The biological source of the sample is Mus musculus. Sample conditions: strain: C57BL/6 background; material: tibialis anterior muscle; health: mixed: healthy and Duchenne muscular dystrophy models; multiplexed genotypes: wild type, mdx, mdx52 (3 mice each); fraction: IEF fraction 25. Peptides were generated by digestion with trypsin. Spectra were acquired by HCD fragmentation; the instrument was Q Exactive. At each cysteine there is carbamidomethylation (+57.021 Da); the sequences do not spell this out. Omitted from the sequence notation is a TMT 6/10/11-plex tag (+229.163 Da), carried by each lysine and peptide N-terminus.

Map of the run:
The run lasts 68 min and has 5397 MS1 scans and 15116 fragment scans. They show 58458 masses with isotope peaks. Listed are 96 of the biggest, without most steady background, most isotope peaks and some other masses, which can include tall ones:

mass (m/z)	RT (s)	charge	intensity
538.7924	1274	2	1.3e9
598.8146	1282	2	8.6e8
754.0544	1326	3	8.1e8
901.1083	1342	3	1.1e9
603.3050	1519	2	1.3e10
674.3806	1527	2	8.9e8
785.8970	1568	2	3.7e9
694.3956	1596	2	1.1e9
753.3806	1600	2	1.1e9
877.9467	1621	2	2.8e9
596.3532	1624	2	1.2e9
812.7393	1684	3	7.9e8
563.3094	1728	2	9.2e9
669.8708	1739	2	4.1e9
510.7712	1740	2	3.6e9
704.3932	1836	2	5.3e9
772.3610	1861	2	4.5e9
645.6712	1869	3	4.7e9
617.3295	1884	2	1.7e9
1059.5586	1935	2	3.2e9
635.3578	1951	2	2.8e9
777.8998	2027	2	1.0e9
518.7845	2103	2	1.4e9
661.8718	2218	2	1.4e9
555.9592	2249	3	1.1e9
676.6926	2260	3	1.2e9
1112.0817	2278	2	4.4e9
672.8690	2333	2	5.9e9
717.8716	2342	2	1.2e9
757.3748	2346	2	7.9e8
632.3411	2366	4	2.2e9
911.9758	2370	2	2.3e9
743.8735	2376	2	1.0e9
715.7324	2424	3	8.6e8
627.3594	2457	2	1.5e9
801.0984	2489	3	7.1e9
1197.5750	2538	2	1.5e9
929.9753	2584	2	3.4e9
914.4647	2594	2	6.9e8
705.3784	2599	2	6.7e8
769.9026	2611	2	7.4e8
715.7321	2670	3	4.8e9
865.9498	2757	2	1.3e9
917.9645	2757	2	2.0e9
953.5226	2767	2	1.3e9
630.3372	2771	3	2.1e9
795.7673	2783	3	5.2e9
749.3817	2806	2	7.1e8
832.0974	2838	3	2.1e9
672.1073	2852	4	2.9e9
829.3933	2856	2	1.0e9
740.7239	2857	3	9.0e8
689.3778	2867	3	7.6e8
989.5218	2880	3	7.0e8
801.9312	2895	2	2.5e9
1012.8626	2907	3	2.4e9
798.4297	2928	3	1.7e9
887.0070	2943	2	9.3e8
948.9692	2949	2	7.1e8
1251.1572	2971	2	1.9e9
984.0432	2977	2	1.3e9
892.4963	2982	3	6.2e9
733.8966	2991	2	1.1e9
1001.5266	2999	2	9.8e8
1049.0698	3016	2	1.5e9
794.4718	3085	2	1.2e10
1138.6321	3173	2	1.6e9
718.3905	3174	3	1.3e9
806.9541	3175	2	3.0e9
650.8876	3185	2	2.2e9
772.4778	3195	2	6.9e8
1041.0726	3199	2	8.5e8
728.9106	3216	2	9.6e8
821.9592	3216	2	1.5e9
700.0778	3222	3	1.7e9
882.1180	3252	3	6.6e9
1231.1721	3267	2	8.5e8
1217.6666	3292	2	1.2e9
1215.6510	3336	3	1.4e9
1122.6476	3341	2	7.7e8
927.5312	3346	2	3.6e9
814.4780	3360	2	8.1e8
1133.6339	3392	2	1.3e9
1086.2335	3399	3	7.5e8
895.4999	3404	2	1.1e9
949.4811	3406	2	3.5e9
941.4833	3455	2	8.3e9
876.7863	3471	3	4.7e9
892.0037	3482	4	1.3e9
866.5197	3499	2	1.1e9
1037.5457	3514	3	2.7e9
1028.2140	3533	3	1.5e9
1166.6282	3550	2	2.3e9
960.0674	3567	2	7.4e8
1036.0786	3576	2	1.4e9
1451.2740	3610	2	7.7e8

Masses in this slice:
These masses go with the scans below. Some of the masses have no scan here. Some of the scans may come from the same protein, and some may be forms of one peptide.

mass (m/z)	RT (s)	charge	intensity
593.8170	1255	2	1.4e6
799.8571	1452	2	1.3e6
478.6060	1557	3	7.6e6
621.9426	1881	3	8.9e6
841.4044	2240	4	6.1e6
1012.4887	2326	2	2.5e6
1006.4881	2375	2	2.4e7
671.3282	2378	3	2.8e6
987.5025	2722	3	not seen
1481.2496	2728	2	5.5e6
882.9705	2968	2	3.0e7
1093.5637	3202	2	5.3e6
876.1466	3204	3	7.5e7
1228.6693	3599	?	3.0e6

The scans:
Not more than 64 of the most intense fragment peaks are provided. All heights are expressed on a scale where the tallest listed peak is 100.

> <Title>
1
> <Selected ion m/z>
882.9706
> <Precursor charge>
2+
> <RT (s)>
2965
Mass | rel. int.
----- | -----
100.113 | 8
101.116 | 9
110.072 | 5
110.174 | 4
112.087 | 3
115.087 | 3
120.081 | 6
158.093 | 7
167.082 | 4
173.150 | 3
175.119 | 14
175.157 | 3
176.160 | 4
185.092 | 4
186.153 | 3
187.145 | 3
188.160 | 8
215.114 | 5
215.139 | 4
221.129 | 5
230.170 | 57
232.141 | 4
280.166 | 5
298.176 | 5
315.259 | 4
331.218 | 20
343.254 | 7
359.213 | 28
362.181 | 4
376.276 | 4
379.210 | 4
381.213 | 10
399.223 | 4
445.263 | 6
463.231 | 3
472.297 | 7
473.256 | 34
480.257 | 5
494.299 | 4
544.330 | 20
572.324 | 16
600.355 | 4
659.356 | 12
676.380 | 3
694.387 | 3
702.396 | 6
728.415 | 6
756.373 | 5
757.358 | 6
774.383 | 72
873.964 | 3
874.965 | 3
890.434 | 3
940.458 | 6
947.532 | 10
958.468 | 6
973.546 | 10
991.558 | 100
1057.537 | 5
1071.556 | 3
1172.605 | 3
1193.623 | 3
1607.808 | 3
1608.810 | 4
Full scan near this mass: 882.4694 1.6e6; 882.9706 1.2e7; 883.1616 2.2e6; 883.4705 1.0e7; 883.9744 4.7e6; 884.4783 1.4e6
Proposed sequence: ENVSDPSLTITFGR (very strong, 99%)
Fragment ions:
112.087  Imm-R-17
120.081  Imm-F
158.093  y1-17
167.082  internal-PS-18
175.119  y1
185.092  internal-PS
187.145  internal-LT-28
215.114  y2-17
215.139  internal-LT
230.170  tag ion
232.141  y2
280.166  internal-PSL-18
298.176  internal-PSL
331.218  a1
359.213  b1
362.181  y3-17
379.210  y3
399.223  internal-PSLT
445.263  a2
463.231  y4-17
473.256  b2
480.257  y4
544.330  a3
572.324  b3
659.356  b4
676.380  y6-18
694.387  y6
756.373  b5-18
757.358  b5-17
774.383  b5
873.964  parent-18^2
940.458  b7-18
958.468  b7
973.546  y9-18
991.558  y9
1071.556  b8
1172.605  b9
1193.623  y11

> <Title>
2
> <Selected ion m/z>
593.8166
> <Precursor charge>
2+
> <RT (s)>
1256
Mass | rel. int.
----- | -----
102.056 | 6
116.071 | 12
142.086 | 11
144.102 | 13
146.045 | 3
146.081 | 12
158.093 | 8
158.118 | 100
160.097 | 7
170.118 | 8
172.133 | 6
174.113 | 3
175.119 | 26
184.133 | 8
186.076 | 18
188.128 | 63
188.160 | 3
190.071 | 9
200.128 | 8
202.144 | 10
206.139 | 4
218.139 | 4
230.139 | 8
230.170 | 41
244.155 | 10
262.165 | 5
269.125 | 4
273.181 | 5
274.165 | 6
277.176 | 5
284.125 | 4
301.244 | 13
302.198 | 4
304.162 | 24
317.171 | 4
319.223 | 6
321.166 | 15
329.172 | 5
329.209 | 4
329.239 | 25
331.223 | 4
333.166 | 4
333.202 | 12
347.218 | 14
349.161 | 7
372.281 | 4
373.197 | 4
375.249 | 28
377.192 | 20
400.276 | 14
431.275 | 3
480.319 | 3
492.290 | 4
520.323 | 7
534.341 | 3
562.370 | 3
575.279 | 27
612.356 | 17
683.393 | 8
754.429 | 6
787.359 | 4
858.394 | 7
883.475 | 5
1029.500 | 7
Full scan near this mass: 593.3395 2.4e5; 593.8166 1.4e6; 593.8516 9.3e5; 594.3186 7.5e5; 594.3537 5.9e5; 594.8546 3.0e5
Proposed sequence: VAPDAAEER (very strong, 99%)
Fragment ions:
102.056  Imm-E
158.093  y1-17
175.119  y1
230.170  tag ion
284.125  internal-APD
301.244  a1
304.162  y2
329.239  b1
372.281  a2
400.276  b2
575.279  y5
612.356  b4
683.393  b5
754.429  b6
787.359  y7
858.394  y8
883.475  b7

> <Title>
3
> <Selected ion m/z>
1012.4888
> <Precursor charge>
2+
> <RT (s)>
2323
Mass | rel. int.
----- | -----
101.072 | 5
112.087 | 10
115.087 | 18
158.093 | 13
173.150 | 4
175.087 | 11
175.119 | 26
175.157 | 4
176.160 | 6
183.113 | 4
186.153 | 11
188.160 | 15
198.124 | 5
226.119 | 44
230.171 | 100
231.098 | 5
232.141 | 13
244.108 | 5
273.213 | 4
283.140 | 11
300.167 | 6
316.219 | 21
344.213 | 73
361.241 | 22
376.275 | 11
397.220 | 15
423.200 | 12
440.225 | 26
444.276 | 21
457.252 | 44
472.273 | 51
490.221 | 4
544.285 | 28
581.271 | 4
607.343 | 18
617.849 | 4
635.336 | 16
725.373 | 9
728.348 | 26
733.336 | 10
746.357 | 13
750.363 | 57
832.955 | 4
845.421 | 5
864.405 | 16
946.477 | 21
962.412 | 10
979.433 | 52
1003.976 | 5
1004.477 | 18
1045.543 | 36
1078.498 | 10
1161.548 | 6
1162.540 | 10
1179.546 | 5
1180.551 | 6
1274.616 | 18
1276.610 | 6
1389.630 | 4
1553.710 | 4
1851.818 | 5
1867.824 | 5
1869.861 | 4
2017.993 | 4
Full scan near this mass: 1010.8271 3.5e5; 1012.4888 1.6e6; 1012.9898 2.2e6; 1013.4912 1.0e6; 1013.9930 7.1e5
Proposed sequence: NQYDNDVTVW(ox)SPQGR (strong, 90%)
Fragment ions:
101.072  Imm-Q
112.087  Imm-R-17
158.093  y1-17
175.119  y1
198.124  internal-PQ-28
226.119  internal-PQ
230.171  tag ion
232.141  y2
283.140  internal-PQG
316.219  a1
344.213  b1
440.225  y4-17
444.276  a2
457.252  y4
472.273  b2
544.285  y5
607.343  a3
635.336  b3
728.348  y6-18
733.336  b4-17
746.357  y6
750.363  b4
845.421  y7
864.405  b5
946.477  y8
962.412  b6-17
979.433  b6
1003.976  parent-17^2
1045.543  y9
1078.498  b7
1161.548  b8-18
1179.546  b8
1180.551  b8 M+1
1274.616  y11
1389.630  y12

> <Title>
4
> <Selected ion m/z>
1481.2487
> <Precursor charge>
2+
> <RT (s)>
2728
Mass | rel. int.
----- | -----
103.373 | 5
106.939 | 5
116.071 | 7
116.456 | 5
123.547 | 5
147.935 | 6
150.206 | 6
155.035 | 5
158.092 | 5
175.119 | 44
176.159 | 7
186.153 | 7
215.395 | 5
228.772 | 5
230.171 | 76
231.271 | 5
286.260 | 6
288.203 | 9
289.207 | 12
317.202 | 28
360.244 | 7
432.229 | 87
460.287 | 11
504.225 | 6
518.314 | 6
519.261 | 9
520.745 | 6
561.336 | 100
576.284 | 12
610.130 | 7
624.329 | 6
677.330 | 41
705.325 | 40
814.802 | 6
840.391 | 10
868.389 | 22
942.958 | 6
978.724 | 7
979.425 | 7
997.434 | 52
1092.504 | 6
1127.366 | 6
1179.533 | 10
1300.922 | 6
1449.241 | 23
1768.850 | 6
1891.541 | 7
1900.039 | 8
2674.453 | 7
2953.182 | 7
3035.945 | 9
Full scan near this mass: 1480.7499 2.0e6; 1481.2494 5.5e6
Proposed sequence: SDSGEYELSVQIENM(ox)KDTATIR picked at isotope +1 (moderate, 75%); else SDSGEYELSVQIEN(deam)M(ox)KDTATIR (very weak, 15%); else SDSGEYELSVQ(deam)IENM(ox)KDTATIR (very weak, 10%)
The 1 Da shift has two readings: isotope or deamidation.
Fragment ions (top candidate):
158.092  y1-17
175.119  y1
230.171  tag ion
288.203  y2
289.207  a1
317.202  b1
432.229  b2
460.287  y4
519.261  b3
561.336  y5
576.284  b4
677.330  a5
705.325  b5
840.391  a6
868.389  b6
979.425  b7-18
997.434  b7
1092.504  b8-18
1179.533  b9-18

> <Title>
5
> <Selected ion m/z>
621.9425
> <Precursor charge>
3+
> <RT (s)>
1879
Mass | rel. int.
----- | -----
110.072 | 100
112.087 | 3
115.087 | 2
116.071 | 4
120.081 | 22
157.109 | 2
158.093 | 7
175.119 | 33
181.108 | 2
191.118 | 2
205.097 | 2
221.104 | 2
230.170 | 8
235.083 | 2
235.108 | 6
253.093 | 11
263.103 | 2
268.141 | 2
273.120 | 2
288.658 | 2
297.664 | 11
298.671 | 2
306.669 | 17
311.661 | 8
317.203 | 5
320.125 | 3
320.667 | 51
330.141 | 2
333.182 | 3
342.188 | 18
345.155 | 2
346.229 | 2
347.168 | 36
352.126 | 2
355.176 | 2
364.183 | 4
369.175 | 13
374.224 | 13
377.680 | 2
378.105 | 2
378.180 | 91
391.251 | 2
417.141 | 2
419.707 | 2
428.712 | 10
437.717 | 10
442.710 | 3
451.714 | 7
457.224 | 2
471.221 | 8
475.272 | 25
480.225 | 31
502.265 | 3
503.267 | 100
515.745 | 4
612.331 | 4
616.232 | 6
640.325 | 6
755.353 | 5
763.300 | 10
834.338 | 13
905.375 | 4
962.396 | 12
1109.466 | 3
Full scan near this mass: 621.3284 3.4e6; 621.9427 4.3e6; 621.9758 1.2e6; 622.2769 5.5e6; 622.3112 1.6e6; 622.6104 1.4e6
Proposed sequence: SGEHDFGAAFDGD(-h2o)GDR (weak, 45%); else SGEHDFGAAFD(-h2o)GDGDR (weak, 40%)
The doubt is over which residue is modified.
Fragment ions (top candidate):
110.072  Imm-H
112.087  Imm-R-17
120.081  Imm-F
157.109  y1-18
158.093  y1-17
175.119  y1
205.097  internal-FG
230.170  tag ion
235.108  internal-DF-28
253.093  internal-HD
263.103  internal-DF
273.120  y2-17
311.661  b4-18^2
317.203  b1
320.125  internal-DFG
320.667  b4^2
330.141  y3-17
346.229  a2
347.168  y3
369.175  b5-18^2
374.224  b2
378.180  b5^2
417.141  internal-FDGD(-h2o)
442.710  b6-18^2
451.714  b6^2
471.221  b7-18^2
475.272  a3
480.225  b7^2
503.267  b3
515.745  b8^2
612.331  a4
616.232  y6
640.325  b4
755.353  b5
763.300  y7
834.338  y8
905.375  y9
962.396  y10
1109.466  y11

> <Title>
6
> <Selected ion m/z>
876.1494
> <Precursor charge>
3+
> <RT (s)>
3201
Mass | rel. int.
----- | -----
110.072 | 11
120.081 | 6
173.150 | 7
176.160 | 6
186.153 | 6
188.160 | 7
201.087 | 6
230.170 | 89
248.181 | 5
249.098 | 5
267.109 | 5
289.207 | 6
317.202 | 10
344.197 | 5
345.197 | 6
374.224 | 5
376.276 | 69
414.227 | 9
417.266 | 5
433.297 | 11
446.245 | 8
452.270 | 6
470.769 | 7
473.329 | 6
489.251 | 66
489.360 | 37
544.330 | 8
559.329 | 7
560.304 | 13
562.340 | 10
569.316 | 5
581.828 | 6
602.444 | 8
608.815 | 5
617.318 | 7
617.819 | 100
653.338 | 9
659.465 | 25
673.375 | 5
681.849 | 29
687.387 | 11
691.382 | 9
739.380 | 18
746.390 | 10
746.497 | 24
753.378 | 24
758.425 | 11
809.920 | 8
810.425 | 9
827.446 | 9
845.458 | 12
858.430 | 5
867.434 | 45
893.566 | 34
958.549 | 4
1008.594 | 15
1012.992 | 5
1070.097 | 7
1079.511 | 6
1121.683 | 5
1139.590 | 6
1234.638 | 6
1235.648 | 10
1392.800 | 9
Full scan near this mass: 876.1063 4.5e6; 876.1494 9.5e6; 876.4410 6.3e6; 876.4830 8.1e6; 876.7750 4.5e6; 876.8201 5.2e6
Proposed sequence: SGDGKSEDAGE(me)LDFSGLLK (strong, 90%)
Fragment ions:
120.081  Imm-F
201.087  internal-GE(me)
230.170  tag ion
289.207  a1
317.202  b1
374.224  b2
376.276  y1
452.270  b5^2
489.251  b3
489.360  y2
560.304  b7^2
602.444  y3
608.815  b8-18^2
617.819  b8^2
653.338  b9^2
659.465  y4
681.849  b10^2
746.497  y5
753.378  b11^2
809.920  b12^2
810.425  y13-17^2
858.430  b13-18^2
867.434  b13^2
893.566  y6
1008.594  y7
1012.992  b16^2
1121.683  y8
1234.638  b8
1392.800  y11

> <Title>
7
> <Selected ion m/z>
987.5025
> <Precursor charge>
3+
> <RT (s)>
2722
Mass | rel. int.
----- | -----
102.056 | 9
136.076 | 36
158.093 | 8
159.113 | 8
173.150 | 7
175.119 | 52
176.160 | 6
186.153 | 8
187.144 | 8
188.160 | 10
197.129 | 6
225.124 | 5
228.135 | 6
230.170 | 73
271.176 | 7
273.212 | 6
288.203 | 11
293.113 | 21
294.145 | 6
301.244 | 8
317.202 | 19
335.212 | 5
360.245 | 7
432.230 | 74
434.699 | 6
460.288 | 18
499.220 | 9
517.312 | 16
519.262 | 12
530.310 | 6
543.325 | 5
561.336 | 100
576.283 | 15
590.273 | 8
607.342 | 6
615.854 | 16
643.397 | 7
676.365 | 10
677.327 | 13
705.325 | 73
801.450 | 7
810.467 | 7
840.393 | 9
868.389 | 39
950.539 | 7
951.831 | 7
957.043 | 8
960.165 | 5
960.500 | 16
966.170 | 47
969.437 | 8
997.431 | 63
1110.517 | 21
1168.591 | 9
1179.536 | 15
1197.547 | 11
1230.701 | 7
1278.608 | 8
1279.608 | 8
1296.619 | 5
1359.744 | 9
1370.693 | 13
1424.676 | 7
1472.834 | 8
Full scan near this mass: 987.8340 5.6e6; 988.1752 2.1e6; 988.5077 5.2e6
Proposed sequence: SDSGEYELSVQIENM(ox)KDTATIR (very strong, 99%)
Fragment ions:
102.056  Imm-E
136.076  Imm-Y
158.093  y1-17
175.119  y1
228.135  internal-VQ
230.170  tag ion
271.176  y2-17
288.203  y2
293.113  internal-EY
317.202  b1
432.230  b2
460.288  y4
517.312  y7^2
519.262  b3
543.325  y5-18
561.336  y5
576.283  b4
676.365  y6
677.327  a5
705.325  b5
840.393  a6
868.389  b6
966.170  parent-64^3
969.437  a7
997.431  b7
1110.517  b8
1179.536  b9-18
1197.547  b9
1230.701  y9-64
1278.608  b10-18
1279.608  b10-18 M+1
1296.619  b10
1359.744  y10-64
1424.676  b11
1472.834  y11-64

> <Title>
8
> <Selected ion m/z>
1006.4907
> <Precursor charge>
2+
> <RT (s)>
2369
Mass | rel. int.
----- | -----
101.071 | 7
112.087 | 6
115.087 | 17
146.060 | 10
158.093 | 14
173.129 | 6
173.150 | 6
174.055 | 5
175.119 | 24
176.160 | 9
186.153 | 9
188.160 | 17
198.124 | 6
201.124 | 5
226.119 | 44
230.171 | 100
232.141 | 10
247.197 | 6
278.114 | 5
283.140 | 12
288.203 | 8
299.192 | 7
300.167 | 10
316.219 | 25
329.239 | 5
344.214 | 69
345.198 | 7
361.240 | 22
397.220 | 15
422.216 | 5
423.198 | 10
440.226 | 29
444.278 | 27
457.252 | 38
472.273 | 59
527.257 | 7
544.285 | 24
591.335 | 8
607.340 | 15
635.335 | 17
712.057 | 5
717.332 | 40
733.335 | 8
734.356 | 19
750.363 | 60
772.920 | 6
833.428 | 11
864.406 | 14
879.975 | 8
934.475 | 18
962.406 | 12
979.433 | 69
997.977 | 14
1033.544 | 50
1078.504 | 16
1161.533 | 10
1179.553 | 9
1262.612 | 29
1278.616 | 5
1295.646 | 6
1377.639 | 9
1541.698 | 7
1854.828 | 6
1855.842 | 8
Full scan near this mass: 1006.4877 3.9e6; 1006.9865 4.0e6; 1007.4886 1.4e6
Compared with scan 3, the neutral mass is about 12.00 Da lighter. The peaks in common include that scan's b5, b6, b7, b8, y1, y2, y4 and y5. Moved by the same mass: that scan's y6 to 734.356, y7 to 833.428, y8 to 934.475, y9 to 1033.544, y11 to 1262.612.
Proposed sequence: NQYDNDVTVW(kyn)SPQGR (strong, 90%)
Fragment ions:
101.071  Imm-Q
112.087  Imm-R-17
158.093  y1-17
173.129  internal-VT-28
175.119  y1
198.124  internal-PQ-28
201.124  internal-VT
226.119  internal-PQ
230.171  tag ion
232.141  y2
278.114  internal-W(kyn)S
283.140  internal-PQG
316.219  a1
344.214  b1
440.226  y4-17
444.278  a2
457.252  y4
472.273  b2
527.257  y5-17
544.285  y5
607.340  a3
635.335  b3
717.332  y6-17
733.335  b4-17
734.356  y6
750.363  b4
833.428  y7
864.406  b5
934.475  y8
962.406  b6-17
979.433  b6
997.977  parent-17^2
1033.544  y9
1078.504  b7
1161.533  b8-18
1179.553  b8
1262.612  y11
1278.616  b9
1377.639  y12

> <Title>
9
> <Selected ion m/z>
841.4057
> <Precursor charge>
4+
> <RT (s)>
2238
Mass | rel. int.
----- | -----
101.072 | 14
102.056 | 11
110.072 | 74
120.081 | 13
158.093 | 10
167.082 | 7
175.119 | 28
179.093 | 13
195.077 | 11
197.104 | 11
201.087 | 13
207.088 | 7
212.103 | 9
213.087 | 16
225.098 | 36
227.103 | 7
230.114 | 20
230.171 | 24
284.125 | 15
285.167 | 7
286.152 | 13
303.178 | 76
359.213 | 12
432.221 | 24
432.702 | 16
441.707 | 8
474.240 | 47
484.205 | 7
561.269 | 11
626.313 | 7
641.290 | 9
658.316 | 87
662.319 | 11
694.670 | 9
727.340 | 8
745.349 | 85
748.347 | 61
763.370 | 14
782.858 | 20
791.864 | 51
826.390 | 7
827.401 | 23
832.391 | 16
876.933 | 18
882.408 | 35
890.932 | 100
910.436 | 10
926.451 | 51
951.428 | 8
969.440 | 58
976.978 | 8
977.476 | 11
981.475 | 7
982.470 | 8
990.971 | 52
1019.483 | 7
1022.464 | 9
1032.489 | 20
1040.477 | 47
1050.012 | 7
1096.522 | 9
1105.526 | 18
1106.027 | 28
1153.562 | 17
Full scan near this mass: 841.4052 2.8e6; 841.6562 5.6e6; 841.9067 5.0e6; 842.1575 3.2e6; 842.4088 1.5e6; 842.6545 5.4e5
Proposed sequence: EDSTTFANREDSVVAETQLASHSPEEQR (very strong, 99%)
Fragment ions:
101.072  Imm-Q
102.056  Imm-E
110.072  Imm-H
120.081  Imm-F
158.093  y1-17
175.119  y1
197.104  internal-SH-28
201.087  internal-AE
207.088  internal-SH-18
212.103  internal-TQ-18
225.098  internal-SH
227.103  internal-PE
230.114  internal-TQ
230.171  tag ion
285.167  y2-18
286.152  y2-17
303.178  y2
359.213  b1
432.221  y3
432.702  y7-18^2
441.707  y7^2
474.240  b2
484.205  internal-PEEQ
561.269  b3
626.313  b9^2
641.290  y5-17
658.316  y5
662.319  b4
727.340  y6-18
745.349  y6
748.347  b11^2
763.370  b5
782.858  b12-18^2
791.864  b12^2
832.391  b13-18^2
882.408  y7
890.932  b14^2
910.436  b6
926.451  b15^2
951.428  y8-18
969.440  y8
981.475  b7
982.470  b7 M+1
990.971  b16^2
1022.464  y9-18
1032.489  b17-18^2
1040.477  y9
1096.522  b18-18^2
1105.526  b18^2
1106.027  b18^2 M+1
1153.562  y10

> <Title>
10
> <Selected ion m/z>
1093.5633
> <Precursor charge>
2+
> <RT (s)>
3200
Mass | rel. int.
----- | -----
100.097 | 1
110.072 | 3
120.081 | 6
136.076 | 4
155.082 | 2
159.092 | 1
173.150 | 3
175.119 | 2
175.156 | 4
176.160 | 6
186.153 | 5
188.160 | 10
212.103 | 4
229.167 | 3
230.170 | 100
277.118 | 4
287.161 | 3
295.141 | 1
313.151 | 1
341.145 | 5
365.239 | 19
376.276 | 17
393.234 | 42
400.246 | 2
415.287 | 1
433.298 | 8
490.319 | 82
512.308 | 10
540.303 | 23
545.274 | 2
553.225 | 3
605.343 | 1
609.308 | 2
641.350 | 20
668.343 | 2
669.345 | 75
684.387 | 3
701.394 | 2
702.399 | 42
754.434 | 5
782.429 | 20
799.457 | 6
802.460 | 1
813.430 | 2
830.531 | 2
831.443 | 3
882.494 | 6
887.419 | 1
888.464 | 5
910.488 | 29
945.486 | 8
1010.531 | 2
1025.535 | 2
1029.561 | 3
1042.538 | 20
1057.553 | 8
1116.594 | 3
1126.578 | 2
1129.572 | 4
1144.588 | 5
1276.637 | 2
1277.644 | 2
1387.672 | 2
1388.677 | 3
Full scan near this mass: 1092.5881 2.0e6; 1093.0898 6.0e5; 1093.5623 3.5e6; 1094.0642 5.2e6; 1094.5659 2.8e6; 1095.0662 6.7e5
Proposed sequence: YFEIQFSPGGEPDGGK (very strong, 99%)
Fragment ions:
120.081  Imm-F
136.076  Imm-Y
155.082  internal-PG
212.103  internal-PGG
230.170  tag ion
277.118  internal-FE
341.145  internal-PGGE
365.239  a1
376.276  y1
393.234  b1
415.287  y2-18
433.298  y2
490.319  y3
512.308  a2
540.303  b2
553.225  internal-PGGEPD
605.343  y4
641.350  a3
669.345  b3
684.387  y5-18
702.399  y5
754.434  a4
782.429  b4
813.430  y6-18
831.443  y6
882.494  a5
888.464  y7
910.488  b5
945.486  y8
1029.561  a6
1042.538  y9
1057.553  b6
1116.594  a7
1126.578  b7-18
1129.572  y10
1144.588  b7
1276.637  y11
1277.644  y11 M+1
1387.672  y12-17
1388.677  y12-17 M+1

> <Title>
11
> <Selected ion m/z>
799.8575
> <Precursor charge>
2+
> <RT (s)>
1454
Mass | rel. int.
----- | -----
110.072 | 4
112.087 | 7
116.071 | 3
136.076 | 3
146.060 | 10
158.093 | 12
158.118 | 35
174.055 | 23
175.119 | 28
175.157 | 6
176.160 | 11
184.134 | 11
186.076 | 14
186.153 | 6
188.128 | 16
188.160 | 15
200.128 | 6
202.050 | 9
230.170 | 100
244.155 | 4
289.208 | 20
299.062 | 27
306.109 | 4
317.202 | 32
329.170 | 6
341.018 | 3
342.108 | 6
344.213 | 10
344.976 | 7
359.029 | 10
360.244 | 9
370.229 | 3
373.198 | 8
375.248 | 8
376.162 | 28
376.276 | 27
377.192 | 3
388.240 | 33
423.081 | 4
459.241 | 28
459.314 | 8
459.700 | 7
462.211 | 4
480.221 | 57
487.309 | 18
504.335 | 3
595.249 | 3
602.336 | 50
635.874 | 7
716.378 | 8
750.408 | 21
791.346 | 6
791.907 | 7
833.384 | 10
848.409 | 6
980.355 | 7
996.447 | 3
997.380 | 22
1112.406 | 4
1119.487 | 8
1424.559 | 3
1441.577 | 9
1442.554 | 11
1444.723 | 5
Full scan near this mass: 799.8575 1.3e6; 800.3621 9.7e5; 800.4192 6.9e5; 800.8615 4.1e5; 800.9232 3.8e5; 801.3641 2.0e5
Proposed sequence: SAVDNCQDSW(diox)R (strong, 90%)
Fragment ions:
112.087  Imm-R-17
158.093  y1-17
175.119  y1
230.170  tag ion
289.208  a1
306.109  internal-SW(diox)
317.202  b1
360.244  a2
370.229  b2-18
376.162  y2-17
388.240  b2
459.314  a3
462.211  y3-18
480.221  y3
487.309  b3
595.249  y4
602.336  b4
716.378  b5
791.346  parent-17^2
980.355  y7-17
997.380  y7
1112.406  y8
1119.487  b8

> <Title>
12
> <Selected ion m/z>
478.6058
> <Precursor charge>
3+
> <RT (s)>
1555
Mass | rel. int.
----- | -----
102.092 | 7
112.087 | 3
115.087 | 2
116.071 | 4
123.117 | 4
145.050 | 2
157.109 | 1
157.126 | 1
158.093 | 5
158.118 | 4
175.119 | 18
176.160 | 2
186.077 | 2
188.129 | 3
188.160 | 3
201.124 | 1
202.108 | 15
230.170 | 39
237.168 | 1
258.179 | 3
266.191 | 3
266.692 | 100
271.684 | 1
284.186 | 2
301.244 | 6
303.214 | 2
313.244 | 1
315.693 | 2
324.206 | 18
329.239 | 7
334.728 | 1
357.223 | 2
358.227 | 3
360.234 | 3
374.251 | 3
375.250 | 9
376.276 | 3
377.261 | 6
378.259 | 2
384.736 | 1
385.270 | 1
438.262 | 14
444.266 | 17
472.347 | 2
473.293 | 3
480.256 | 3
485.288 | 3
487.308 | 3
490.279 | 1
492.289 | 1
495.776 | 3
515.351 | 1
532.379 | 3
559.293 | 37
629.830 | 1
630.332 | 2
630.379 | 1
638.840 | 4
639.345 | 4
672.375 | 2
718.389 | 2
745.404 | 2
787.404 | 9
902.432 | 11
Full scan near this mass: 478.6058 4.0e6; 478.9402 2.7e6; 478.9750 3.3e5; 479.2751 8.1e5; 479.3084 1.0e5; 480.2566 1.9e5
Proposed sequence: VDDIDDKR (very strong, 99%)
Fragment ions:
112.087  Imm-R-17
157.109  y1-18
158.093  y1-17
175.119  y1
230.170  tag ion
258.179  y2-17^2
266.692  y2^2
301.244  a1
315.693  y3-17^2
324.206  y3^2
329.239  b1
438.262  y5^2
444.266  b2
473.293  internal-DK
495.776  y6^2
515.351  y2-17
532.379  y2
559.293  b3
630.379  y3-17
672.375  b4
745.404  y4-17
787.404  b5
902.432  b6

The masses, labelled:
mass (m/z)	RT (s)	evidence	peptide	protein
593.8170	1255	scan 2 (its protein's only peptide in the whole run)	VAPDAAEER	Nop9 (rests on one peptide)
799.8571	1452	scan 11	SAVDNCQDSW(diox)R	Pgd
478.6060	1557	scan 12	VDDIDDKR	Myo1e
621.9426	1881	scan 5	SGEHDFGAAFDGD(-h2o)GDR (site uncertain)	Pgm1
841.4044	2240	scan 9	EDSTTFANREDSVVAETQLASHSPEEQR	Lmo7
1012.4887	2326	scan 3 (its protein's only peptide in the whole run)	NQYDNDVTVW(ox)SPQGR	Psma1 (rests on one peptide)
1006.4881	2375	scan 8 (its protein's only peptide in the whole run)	NQYDNDVTVW(kyn)SPQGR	Psma1 (rests on one peptide)
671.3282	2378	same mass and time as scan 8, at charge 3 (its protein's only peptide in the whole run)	NQYDNDVTVW(kyn)SPQGR	Psma1 (rests on one peptide)
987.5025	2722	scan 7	SDSGEYELSVQIENM(ox)KDTATIR	Mybpc2
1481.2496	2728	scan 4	SDSGEYELSVQIENM(ox)KDTATIR picked at isotope +1 (uncertain)	Mybpc2
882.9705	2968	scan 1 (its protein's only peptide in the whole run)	ENVSDPSLTITFGR	Lamp1 (rests on one peptide)
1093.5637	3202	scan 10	YFEIQFSPGGEPDGGK	Myo1e
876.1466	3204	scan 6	SGDGKSEDAGE(me)LDFSGLLK	Mybpc2
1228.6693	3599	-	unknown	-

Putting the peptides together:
- Scans 4, 6 and 7: 2 peptides of Myosin-binding protein C, fast-type (Mybpc2, Q5XKE0). These scans cover residues 167-185 and 900-921 of its 1136 residues.
- Scans 10 and 12: 2 peptides of Unconventional myosin-Ie (Myo1e, E9Q634). These scans cover residues 173-188 and 246-253 of its 1107 residues.